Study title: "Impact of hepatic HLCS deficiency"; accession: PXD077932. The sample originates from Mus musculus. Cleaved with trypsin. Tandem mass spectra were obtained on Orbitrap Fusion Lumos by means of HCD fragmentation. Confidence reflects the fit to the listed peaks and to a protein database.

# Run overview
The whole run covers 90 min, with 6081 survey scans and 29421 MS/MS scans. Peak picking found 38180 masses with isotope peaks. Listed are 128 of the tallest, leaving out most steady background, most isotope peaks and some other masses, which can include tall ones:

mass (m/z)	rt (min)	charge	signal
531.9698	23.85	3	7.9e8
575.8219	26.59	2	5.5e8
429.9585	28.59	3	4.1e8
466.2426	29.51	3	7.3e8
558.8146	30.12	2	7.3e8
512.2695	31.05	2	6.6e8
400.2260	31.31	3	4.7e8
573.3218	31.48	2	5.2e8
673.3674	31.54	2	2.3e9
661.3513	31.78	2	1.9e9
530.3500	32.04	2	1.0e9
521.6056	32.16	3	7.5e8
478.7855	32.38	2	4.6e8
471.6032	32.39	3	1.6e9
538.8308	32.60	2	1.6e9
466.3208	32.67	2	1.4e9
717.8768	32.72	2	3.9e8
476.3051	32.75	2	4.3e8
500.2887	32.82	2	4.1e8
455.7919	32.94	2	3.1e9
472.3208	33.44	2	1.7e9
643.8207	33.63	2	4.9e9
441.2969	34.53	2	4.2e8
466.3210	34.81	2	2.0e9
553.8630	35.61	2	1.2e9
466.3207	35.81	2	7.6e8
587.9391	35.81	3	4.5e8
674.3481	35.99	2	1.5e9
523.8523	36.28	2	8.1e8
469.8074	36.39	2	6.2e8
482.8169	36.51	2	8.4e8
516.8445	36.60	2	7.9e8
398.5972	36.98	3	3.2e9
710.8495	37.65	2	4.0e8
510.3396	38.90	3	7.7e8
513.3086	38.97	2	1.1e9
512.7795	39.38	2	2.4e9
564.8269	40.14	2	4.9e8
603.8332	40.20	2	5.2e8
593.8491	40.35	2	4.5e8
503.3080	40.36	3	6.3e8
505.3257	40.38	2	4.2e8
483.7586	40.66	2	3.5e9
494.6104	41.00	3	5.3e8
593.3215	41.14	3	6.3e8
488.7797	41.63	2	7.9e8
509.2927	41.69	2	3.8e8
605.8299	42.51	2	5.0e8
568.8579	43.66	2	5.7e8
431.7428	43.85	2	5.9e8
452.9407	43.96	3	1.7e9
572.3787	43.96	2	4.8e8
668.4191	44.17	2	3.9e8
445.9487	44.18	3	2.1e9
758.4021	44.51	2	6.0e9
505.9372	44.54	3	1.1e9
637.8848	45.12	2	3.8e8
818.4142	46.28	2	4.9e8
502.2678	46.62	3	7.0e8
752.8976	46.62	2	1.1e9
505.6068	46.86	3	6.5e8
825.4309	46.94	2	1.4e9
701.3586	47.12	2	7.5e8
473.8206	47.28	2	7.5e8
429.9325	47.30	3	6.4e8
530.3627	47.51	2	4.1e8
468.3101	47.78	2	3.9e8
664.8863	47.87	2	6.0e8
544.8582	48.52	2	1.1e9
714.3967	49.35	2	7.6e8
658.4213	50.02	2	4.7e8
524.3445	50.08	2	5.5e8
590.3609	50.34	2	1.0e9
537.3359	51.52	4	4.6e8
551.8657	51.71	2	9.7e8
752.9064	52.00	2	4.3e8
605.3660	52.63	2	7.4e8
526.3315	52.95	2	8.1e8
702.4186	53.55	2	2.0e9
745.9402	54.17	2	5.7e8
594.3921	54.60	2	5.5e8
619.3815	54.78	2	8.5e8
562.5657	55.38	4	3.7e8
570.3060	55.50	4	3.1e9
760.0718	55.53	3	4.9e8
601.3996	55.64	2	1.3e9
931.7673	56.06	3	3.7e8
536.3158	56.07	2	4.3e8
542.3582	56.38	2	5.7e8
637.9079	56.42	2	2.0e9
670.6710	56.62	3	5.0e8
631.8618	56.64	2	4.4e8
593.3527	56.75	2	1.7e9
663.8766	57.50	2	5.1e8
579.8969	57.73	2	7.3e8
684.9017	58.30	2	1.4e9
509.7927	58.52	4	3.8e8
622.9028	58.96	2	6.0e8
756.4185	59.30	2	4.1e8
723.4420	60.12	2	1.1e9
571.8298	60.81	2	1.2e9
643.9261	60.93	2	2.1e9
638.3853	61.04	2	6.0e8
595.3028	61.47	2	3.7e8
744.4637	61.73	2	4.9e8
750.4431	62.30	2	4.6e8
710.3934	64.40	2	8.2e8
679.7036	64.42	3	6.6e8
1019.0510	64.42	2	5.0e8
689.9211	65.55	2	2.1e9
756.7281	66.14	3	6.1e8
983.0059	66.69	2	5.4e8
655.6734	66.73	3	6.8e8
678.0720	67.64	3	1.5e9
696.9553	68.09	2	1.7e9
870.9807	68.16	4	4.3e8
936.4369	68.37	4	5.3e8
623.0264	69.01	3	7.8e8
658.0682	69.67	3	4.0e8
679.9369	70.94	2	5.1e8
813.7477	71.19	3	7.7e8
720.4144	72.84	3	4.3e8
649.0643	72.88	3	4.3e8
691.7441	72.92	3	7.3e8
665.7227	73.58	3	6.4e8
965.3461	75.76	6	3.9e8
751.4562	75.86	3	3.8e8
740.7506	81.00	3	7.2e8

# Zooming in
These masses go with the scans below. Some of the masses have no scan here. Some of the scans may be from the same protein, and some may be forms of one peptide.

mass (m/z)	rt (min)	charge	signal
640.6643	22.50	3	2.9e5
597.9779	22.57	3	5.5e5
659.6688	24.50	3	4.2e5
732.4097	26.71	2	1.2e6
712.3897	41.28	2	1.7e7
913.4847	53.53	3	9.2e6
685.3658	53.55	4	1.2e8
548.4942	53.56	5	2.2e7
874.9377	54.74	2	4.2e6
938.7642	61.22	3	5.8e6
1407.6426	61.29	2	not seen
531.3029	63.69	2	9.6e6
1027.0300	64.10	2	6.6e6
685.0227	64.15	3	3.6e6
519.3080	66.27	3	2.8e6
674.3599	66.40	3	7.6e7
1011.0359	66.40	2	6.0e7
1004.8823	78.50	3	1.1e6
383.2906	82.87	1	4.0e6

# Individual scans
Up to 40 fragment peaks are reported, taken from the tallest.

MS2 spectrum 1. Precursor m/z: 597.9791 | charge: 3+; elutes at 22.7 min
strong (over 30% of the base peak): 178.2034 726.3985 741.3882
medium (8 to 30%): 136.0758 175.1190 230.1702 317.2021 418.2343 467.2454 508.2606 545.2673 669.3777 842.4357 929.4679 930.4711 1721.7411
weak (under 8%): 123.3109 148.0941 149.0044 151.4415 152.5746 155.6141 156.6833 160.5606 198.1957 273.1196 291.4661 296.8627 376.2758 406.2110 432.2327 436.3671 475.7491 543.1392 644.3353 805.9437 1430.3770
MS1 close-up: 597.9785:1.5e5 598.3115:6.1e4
Match: (tmt)-SPPASGHSTPVGPTDR
How sure: 99%
Could also be: -
Annotated peaks: 741.39: y7 | 726.40: b6 | 175.12: y1 | 930.47: y9 M+1 | 929.47: y9 | 545.27: y5 | 669.38: b5 | 230.17: whole tag | 842.44: y8 | 317.20: b1 | 644.34: y6 | 475.75: b8++ | 273.12: y2-NH3 | 432.23: b7++

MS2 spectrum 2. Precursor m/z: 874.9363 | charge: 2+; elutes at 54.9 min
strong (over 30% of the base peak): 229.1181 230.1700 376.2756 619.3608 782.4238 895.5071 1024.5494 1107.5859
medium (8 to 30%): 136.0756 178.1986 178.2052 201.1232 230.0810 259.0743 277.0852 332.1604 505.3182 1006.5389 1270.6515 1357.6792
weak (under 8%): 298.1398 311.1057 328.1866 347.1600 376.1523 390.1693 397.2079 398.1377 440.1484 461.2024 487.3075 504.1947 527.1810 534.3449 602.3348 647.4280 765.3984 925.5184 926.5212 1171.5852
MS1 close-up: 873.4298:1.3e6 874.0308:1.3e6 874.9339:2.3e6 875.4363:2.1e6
Match: VEVSYM(ox)EIYNEK(tmt)
How sure: 99%
Could also be: -
Annotated peaks: 782.42: y4 | 229.12: b2 | 376.28: y1 | 619.36: y3 | 895.51: y5 | 230.17: whole tag | 1024.55: y6 | 1107.59: y7-CH4SO | 505.32: y2 | 201.12: a2 | 277.09: int. M(ox)E | 1357.68: y9-CH4SO | 136.08: Imm-Y | 1270.65: y8-CH4SO | 1006.54: y6-H2O | 259.07: int. M(ox)E-H2O | 440.15: int. YM(ox)E | 311.11: int. YM(ox) | 398.14: int. SYM(ox) | 527.18: int. SYM(ox)E | 390.17: int. M(ox)EI | 397.21: b4-H2O | 1171.59: y7 | 487.31: y2-H2O | 602.33: y3-NH3 | 765.40: y4-NH3 | 328.19: b3

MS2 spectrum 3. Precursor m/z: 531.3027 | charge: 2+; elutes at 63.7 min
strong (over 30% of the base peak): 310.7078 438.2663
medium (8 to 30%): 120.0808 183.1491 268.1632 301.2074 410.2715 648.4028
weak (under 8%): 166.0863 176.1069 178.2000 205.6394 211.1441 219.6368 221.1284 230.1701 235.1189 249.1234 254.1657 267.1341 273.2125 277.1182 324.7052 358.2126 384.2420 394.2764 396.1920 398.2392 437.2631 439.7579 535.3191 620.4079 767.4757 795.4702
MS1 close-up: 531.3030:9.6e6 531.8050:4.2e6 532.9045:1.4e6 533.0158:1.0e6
Match: none found

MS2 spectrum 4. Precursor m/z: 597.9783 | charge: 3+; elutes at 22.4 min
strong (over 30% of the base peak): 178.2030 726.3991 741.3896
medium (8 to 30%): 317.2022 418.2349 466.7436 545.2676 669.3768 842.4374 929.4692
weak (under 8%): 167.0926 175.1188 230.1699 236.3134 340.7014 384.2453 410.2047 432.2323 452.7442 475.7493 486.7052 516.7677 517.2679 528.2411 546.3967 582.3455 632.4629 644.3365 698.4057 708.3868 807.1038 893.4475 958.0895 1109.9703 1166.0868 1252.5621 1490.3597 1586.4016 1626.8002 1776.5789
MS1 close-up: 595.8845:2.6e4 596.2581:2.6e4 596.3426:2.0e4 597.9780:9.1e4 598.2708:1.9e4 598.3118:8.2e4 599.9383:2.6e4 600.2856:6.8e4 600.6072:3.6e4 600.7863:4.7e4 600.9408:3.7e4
Same precursor as scan 1 and at about the same time. The peaks in common include scan 1's b7++, b8++, y1, y5, y6, y7, y8 and y9.
Match: (tmt)-SPPASGHSTPVGPTDR
How sure: 99%
Could also be: -
Annotated peaks: 741.39: y7 | 726.40: b6 | 466.74: b8-H2O++ | 929.47: y9 | 842.44: y8 | 669.38: b5 | 545.27: y5 | 317.20: b1 | 175.12: y1 | 475.75: b8++ | 517.27: b9-H2O++ | 582.35: b4 | 230.17: whole tag | 708.39: b6-H2O | 528.24: y5-NH3 | 432.23: b7++ | 410.20: int. PPASG | 644.34: y6 | 698.41: a6

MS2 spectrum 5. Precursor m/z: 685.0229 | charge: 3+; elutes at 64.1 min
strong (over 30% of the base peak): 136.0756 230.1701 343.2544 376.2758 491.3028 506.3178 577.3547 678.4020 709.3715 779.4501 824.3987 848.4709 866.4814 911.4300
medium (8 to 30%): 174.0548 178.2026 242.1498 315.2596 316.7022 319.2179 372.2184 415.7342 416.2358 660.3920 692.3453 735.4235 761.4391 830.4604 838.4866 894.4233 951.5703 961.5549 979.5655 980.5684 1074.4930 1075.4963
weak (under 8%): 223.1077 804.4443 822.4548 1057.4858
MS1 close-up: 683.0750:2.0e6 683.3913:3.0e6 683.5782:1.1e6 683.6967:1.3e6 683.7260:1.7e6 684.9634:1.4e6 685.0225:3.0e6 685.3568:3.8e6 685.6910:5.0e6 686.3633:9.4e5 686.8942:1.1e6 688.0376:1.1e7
Match: (tmt)-LYATTSLYSDW(diox)DK(tmt)
How sure: 90%
Could also be: -
Annotated peaks: 136.08: Imm-Y | 376.28: y1 | 848.47: b6-H2O | 577.35: b3 | 230.17: whole tag | 911.43: y5 | 866.48: b6 | 491.30: y2 | 678.40: b4 | 506.32: b2 | 709.37: y3 | 779.45: b5 | 824.40: y4 | 343.25: b1 | 761.44: b5-H2O | 1075.50: y6 M+1 | 1074.49: y6 | 961.55: b7-H2O | 692.35: y3-NH3 | 660.39: b4-H2O | 980.57: b7 M+1 | 979.57: b7 | 838.49: a6 | 315.26: a1 | 951.57: a7

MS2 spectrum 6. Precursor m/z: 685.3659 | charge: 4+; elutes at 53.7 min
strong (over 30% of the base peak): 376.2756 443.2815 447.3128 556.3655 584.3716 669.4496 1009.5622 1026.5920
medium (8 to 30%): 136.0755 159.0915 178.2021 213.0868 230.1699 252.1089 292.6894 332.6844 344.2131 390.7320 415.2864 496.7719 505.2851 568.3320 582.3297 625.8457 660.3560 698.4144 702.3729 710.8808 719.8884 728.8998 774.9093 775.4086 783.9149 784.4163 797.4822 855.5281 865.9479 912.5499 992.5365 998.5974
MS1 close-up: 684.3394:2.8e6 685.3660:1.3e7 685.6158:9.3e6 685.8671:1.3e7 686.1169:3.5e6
Match: (tmt)-NVIIWGNHSSTQYPDVNHAK(tmt)
How sure: 99%
Could also be: -
Annotated peaks: 447.31: y2 | 556.37: b3 | 669.45: b4 | 376.28: y1 | 443.28: b2 | 1009.56: y7 | 1026.59: b7 | 584.37: y3 | 698.41: y4 | 292.69: y3++ | 230.17: whole tag | 505.29: y7++ | 855.53: b5 | 784.42: b12++ M+1 | 625.85: b9++ | 213.09: int. PD | 912.55: b6 | 710.88: b11-H2O++ | 775.41: b12-NH3++ | 344.21: b1 | 774.91: b12-H2O++ | 783.91: b12++ | 136.08: Imm-Y | 159.09: Imm-W | 415.29: a2 | 992.54: y7-NH3 | 797.48: y5 | 496.77: y7-NH3++ | 582.33: b8++ | 390.73: y5-NH3++ | 998.60: a7 | 660.36: b10-H2O++ | 719.89: b11++ | 252.11: int. NH

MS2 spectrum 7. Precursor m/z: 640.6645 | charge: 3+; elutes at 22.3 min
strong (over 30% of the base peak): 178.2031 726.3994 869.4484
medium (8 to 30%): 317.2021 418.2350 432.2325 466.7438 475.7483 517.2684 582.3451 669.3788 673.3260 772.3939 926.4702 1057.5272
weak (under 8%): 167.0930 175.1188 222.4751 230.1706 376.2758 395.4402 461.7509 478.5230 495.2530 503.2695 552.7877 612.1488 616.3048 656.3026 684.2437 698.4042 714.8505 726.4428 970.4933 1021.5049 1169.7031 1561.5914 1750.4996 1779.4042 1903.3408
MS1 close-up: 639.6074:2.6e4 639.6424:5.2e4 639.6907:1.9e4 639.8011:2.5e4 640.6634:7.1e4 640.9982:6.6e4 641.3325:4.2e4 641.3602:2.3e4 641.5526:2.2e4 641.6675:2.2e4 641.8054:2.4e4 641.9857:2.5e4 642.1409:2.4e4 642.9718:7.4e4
Match: (tmt)-SPPASGHSTPVGPTQDR
How sure: 99%
Could also be: -
Annotated peaks: 869.45: y8 | 726.40: b6 | 1057.53: y10 | 475.75: b8++ | 673.33: y6 | 432.23: b7++ | 669.38: b5 | 317.20: b1 | 517.27: b9-H2O++ | 466.74: b8-H2O++ | 772.39: y7 | 582.35: b4 | 970.49: y9 | 175.12: y1 | 230.17: whole tag | 698.40: a6 | 616.30: y5 | 656.30: y6-NH3

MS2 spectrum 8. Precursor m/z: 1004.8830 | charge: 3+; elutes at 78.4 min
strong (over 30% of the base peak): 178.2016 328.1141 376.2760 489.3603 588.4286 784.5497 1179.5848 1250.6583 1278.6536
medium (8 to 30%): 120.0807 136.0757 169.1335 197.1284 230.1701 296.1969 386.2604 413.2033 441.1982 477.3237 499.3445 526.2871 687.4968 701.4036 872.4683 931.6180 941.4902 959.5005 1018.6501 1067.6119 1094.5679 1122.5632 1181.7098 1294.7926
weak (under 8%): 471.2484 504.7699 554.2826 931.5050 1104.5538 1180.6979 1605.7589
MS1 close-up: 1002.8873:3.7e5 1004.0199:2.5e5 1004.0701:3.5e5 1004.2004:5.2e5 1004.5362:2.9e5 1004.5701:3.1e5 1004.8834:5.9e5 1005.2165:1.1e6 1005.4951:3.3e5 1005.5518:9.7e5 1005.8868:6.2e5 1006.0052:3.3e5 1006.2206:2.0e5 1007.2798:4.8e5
Match: (tmt)-GVISDGNSYGVPDDLLYSFPVVIK(tmt)
How sure: 99%
Could also be: -
Annotated peaks: 784.55: y5 | 1278.65: b11 | 1179.58: b10 | 328.11: int. PDD | 376.28: y1 | 489.36: y2 | 588.43: y3 | 1250.66: a11 | 959.50: b8 | 701.40: b5 | 1018.65: y7 | 230.17: whole tag | 441.20: int. PDDL | 872.47: b7 | 1122.56: b9 | 1181.71: y8 | 931.62: y6 | 499.34: b3 | 941.49: b8-H2O | 136.08: Imm-Y | 197.13: int. VP | 386.26: b2 | 120.08: Imm-F | 687.50: y4 | 1094.57: a9 | 1294.79: y9 | 296.20: int. PVV | 169.13: int. VP-CO | 1605.76: b14 | 1104.55: b9-H2O | 931.51: a8 | 554.28: int. PDDLL

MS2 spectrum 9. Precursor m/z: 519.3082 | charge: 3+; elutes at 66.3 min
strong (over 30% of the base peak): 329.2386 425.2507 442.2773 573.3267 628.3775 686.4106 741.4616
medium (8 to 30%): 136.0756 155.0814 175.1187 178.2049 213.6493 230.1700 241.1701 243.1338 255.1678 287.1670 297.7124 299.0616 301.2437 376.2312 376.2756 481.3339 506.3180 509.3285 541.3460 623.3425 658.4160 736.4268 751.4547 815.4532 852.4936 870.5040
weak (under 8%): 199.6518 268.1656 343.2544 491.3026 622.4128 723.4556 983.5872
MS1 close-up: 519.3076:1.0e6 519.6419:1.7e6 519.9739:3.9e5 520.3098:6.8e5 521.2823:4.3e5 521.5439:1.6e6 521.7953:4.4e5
Match: (tmt)-VPM(ox)LELSVPGIR
How sure: 99%
Could also be: -
Annotated peaks: 329.24: b1 | 573.33: b3 | 442.28: y4 | 628.38: y6 | 741.46: y7 | 425.25: y4-NH3 | 686.41: b4 | 815.45: b5 | 230.17: whole tag | 509.33: b3-CH4SO | 870.50: y8 | 175.12: y1 | 541.35: y5 | 301.24: a1 | 751.45: b5-CH4SO | 658.42: a4 | 852.49: y8-H2O | 243.13: int. LE | 155.08: int. PG | 622.41: b4-CH4SO | 268.17: int. PGI | 983.59: y9 | 723.46: y7-H2O

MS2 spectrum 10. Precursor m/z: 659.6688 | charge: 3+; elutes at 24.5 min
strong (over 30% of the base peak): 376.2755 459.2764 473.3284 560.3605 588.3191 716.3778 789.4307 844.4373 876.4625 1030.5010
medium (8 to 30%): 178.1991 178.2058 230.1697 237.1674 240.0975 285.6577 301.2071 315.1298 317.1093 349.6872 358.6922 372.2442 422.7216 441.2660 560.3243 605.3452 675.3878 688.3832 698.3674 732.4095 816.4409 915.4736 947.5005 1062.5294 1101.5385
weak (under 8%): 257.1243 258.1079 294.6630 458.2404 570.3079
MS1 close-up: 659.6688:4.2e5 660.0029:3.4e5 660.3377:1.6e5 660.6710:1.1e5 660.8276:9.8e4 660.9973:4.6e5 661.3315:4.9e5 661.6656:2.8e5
Match: (tmt)-AASEQQADASGGDSPK(tmt)
How sure: 99%
Could also be: -
Annotated peaks: 473.33: y2 | 588.32: b4 | 716.38: b5 | 560.36: y3 | 789.43: y6 | 459.28: b3 | 876.46: y7 | 844.44: b6 | 376.28: y1 | 1030.50: b8 | 372.24: b2 | 732.41: y5 | 230.17: whole tag | 240.10: int. EQ-H2O | 675.39: y4 | 947.50: y8 | 441.27: b3-H2O | 560.32: a4 | 1062.53: y9 | 915.47: b7 | 237.17: y2++ | 688.38: a5 | 317.11: int. SGGD | 816.44: a6 | 1101.54: b9 | 301.21: b1 | 315.13: int. QAD | 698.37: b5-H2O | 257.12: int. QQ | 570.31: b4-H2O | 258.11: int. EQ

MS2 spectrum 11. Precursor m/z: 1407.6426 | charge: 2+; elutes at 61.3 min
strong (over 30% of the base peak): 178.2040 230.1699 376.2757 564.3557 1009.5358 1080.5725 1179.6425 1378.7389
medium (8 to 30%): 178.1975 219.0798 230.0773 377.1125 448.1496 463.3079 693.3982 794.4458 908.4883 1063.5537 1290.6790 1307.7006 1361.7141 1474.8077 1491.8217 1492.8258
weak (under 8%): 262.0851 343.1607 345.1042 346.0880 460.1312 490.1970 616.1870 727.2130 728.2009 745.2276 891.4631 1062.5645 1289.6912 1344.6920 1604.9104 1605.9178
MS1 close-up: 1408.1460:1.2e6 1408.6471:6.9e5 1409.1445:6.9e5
Match: NDDDSSEAM(ox)NDILAQVATNTETSK(tmt)
How sure: 99%
Could also be: -
Annotated peaks: 1080.57: y8 | 564.36: y3 | 1009.54: y7 | 1179.64: y9 | 1378.74: y11 | 230.17: whole tag | 376.28: y1 | 463.31: y2 | 908.49: y6 | 794.45: y5 | 693.40: y4 | 1492.83: y12 M+1 | 1491.82: y12 | 1307.70: y10 | 1290.68: y10-NH3 | 230.08: b2 | 377.11: int. M(ox)ND | 1361.71: y11-NH3 | 448.15: int. AM(ox)ND | 219.08: int. AM(ox) | 1474.81: y12-NH3 | 1063.55: y8-NH3 | 1062.56: y8-H2O | 1605.92: y13 M+1 | 891.46: y6-NH3 | 343.16: int. NDI | 345.10: b3 | 262.09: int. M(ox)N | 745.23: b7-H2O | 460.13: b4 | 616.19: b6-H2O | 490.20: int. M(ox)NDI | 1604.91: y13 | 1289.69: y10-H2O | 346.09: int. DDD

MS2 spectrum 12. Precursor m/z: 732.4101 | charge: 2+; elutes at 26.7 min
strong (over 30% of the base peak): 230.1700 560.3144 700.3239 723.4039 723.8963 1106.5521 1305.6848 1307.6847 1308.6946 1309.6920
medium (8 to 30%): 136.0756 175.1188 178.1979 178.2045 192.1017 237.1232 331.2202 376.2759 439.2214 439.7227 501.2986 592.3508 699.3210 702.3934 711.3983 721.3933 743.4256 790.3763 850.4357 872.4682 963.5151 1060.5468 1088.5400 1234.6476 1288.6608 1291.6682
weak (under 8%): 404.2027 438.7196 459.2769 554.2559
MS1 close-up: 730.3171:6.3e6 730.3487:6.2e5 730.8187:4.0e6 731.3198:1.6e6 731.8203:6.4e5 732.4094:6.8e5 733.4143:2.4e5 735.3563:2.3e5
Match: (tmt)-DRLEESEK(tmt)
How sure: 99%
Could also be: -
Annotated peaks: 723.90: precursor-NH3++ | 560.31: y7++ | 230.17: whole tag | 723.40: precursor-H2O++ | 376.28: y1 | 592.35: y3 | 872.47: b5 | 743.43: b4 | 963.52: y6 | 721.39: y4 | 1088.54: b7 | 501.30: b2 | 850.44: y5 | 1060.55: a7

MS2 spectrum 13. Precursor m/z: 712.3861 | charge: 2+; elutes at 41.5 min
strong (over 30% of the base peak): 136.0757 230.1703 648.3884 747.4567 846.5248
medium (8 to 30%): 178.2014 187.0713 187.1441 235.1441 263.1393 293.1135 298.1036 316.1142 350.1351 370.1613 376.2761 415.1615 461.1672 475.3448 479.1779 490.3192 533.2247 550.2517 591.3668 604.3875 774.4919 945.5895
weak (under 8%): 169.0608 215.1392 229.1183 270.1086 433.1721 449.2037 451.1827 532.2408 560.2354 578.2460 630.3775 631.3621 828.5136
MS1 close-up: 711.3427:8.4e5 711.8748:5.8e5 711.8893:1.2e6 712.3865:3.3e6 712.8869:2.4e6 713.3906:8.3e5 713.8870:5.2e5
Match: EGEYVVVGTNK(tmt)
How sure: 99%
Could also be: -
Annotated peaks: 648.39: y4 | 747.46: y5 | 846.52: y6 | 230.17: whole tag | 136.08: Imm-Y | 376.28: y1 | 316.11: b3 | 490.32: y2 | 591.37: y3 | 298.10: b3-H2O | 461.17: b4-H2O | 945.59: y7 | 350.14: int. GEY | 293.11: int. EY | 263.14: int. YV | 235.14: int. YV-CO | 479.18: b4 | 550.25: a5 | 187.07: b2 | 451.18: a4 | 630.38: y4-H2O | 578.25: b5 | 169.06: b2-H2O | 560.24: b5-H2O | 449.20: int. GEYV | 631.36: y4-NH3 | 828.51: y6-H2O

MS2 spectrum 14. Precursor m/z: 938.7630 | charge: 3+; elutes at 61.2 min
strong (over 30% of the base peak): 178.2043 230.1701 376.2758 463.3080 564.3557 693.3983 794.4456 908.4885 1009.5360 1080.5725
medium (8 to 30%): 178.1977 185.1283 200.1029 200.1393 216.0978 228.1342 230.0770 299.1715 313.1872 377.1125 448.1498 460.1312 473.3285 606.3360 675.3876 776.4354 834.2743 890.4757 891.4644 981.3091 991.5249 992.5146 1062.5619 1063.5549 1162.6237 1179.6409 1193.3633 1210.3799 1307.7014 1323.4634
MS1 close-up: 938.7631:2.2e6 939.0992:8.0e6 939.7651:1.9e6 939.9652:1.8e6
The same neutral mass as scan 11, in a different charge state and at about the same time. The peaks in common include that scan's y3, y4, y5, y6, y7, y8, y9 and y10.
Match: NDDDSSEAM(ox)NDILAQVATNTETSK(tmt)
How sure: 99%
Could also be: -
Annotated peaks: 564.36: y3 | 463.31: y2 | 794.45: y5 | 1080.57: y8 | 693.40: y4 | 1009.54: y7 | 376.28: y1 | 230.17: whole tag | 908.49: y6 | 230.08: b2 | 1210.38: b11 | 1063.55: y8-NH3 | 1062.56: y8-H2O | 448.15: int. AM(ox)ND | 200.10: int. AQ | 1179.64: y9 | 992.51: y7-NH3 | 377.11: int. M(ox)ND | 891.46: y6-NH3 | 216.10: int. TN | 675.39: y4-H2O | 460.13: b4 | 1323.46: b12 | 991.52: y7-H2O | 890.48: y6-H2O | 776.44: y5-H2O | 981.31: b9 | 834.27: b8 | 228.13: int. QV | 1193.36: b11-NH3 | 313.19: int. LAQ | 185.13: int. LA | 200.14: int. QV-CO | 1307.70: y10 | 299.17: int. AQV | 1162.62: y9-NH3

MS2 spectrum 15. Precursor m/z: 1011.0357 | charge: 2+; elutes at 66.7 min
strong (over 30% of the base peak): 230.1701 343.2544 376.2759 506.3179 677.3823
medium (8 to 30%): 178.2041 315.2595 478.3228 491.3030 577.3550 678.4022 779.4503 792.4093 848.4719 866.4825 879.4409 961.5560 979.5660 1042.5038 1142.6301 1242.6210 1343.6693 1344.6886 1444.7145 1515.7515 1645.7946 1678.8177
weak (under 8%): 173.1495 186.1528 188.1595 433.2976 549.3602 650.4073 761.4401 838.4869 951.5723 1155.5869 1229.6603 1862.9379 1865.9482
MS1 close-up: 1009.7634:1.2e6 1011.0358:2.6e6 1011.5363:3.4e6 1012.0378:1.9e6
Compared with scan 5, this peptide measures about 31.99 Da lighter. Shared peaks include scan 5's b2, b3, b4, b5, b6, b7, y1 and y2. Moved by the same mass: scan 5's y3 to 677.38, y4 to 792.41, y5 to 879.44, y6 to 1042.50.
Match: (tmt)-LYATTSLYSDWDK(tmt)
How sure: 99%
Could also be: -
Annotated peaks: 230.17: whole tag | 376.28: y1 | 677.38: y3 | 343.25: b1 | 506.32: b2 | 315.26: a1 | 577.36: b3 | 678.40: b4 | 1042.50: y6 | 848.47: b6-H2O | 1344.69: b10 | 866.48: b6 | 879.44: y5 | 779.45: b5 | 491.30: y2 | 961.56: b7-H2O | 979.57: b7 | 1242.62: y8 | 478.32: a2 | 792.41: y4 | 1678.82: y12 | 1444.71: y10 | 1142.63: b8 | 1515.75: y11 | 1343.67: y9 | 1645.79: b12 | 761.44: b5-H2O | 549.36: a3 | 1155.59: y7 | 838.49: a6 | 951.57: a7 | 650.41: a4 | 1229.66: b9

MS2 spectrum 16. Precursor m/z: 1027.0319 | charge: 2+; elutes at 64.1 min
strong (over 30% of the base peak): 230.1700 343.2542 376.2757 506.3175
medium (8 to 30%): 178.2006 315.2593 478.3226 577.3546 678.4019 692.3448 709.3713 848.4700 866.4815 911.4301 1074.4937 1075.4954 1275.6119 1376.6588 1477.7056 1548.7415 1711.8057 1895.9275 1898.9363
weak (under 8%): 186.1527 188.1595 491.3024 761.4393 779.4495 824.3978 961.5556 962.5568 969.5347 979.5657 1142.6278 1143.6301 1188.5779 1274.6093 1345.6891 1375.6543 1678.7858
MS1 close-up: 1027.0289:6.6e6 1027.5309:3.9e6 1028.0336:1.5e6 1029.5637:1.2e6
The same neutral mass as scan 5, in a different charge state and at about the same time. The peaks in common include that scan's b6, b7, y1, y2, y3, y4, y5 and y6.
Match: (tmt)-LYATTSLYSDW(diox)DK(tmt)
How sure: 90%
Could also be: -
Annotated peaks: 230.17: whole tag | 376.28: y1 | 343.25: b1 | 506.32: b2 | 315.26: a1 | 577.35: b3 | 709.37: y3 | 866.48: b6 | 911.43: y5 | 692.34: y3-NH3 | 678.40: b4 | 1075.50: y6 M+1 | 1074.49: y6 | 848.47: b6-H2O | 1275.61: y8 M+1 | 478.32: a2 | 779.45: b5 | 1274.61: y8 | 962.56: b7-H2O M+1 | 979.57: b7 | 961.56: b7-H2O | 824.40: y4 | 1143.63: b8 M+1 | 761.44: b5-H2O | 491.30: y2 | 1375.65: y9 | 1142.63: b8

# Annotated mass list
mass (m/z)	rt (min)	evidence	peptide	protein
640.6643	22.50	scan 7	(tmt)-SPPASGHSTPVGPTQDR	Ssh3
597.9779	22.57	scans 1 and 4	(tmt)-SPPASGHSTPVGPTDR	a variant or close relative of Ssh3
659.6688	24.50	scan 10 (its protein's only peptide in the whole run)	(tmt)-AASEQQADASGGDSPK(tmt)	Foxk1 (rests on one peptide)
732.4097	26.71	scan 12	(tmt)-DRLEESEK(tmt)	Kif13b
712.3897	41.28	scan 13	EGEYVVVGTNK(tmt)	Kif13b
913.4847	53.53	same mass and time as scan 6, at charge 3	(tmt)-NVIIWGNHSSTQYPDVNHAK(tmt)	Mdh1
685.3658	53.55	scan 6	(tmt)-NVIIWGNHSSTQYPDVNHAK(tmt)	Mdh1
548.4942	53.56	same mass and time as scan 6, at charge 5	(tmt)-NVIIWGNHSSTQYPDVNHAK(tmt)	Mdh1
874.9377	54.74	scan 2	VEVSYM(ox)EIYNEK(tmt)	Kif13b
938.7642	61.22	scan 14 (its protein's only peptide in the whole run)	NDDDSSEAM(ox)NDILAQVATNTETSK(tmt)	Ap1g1 (rests on one peptide)
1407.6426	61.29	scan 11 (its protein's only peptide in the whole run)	NDDDSSEAM(ox)NDILAQVATNTETSK(tmt)	Ap1g1 (rests on one peptide)
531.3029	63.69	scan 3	unknown	-
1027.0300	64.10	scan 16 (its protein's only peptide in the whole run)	(tmt)-LYATTSLYSDW(diox)DK(tmt)	Selenbp2 (rests on one peptide)
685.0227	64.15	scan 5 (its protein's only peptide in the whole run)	(tmt)-LYATTSLYSDW(diox)DK(tmt)	Selenbp2 (rests on one peptide)
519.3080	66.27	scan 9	(tmt)-VPM(ox)LELSVPGIR	Sult1b1
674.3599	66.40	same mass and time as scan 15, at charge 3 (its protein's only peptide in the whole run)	(tmt)-LYATTSLYSDWDK(tmt)	Selenbp2 (rests on one peptide)
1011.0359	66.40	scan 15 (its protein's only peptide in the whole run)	(tmt)-LYATTSLYSDWDK(tmt)	Selenbp2 (rests on one peptide)
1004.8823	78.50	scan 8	(tmt)-GVISDGNSYGVPDDLLYSFPVVIK(tmt)	Mdh1
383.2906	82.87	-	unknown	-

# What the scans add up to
- Scans 1, 4 and 7: 2 peptides of Protein phosphatase Slingshot homolog 3 (Ssh3, Q8K330) or of its close relatives.
- Scans 2, 12 and 13: 3 peptides of Kinesin family member 13B (Kif13b, A0A286YCV9). These scans cover residues 146-157, 395-402 and 1723-1733 of its 1847 residues.
- Scans 6 and 8: 2 peptides of Malate dehydrogenase, cytoplasmic (Mdh1, P14152). These scans cover residues 180-199 and 270-293 of its 334 residues.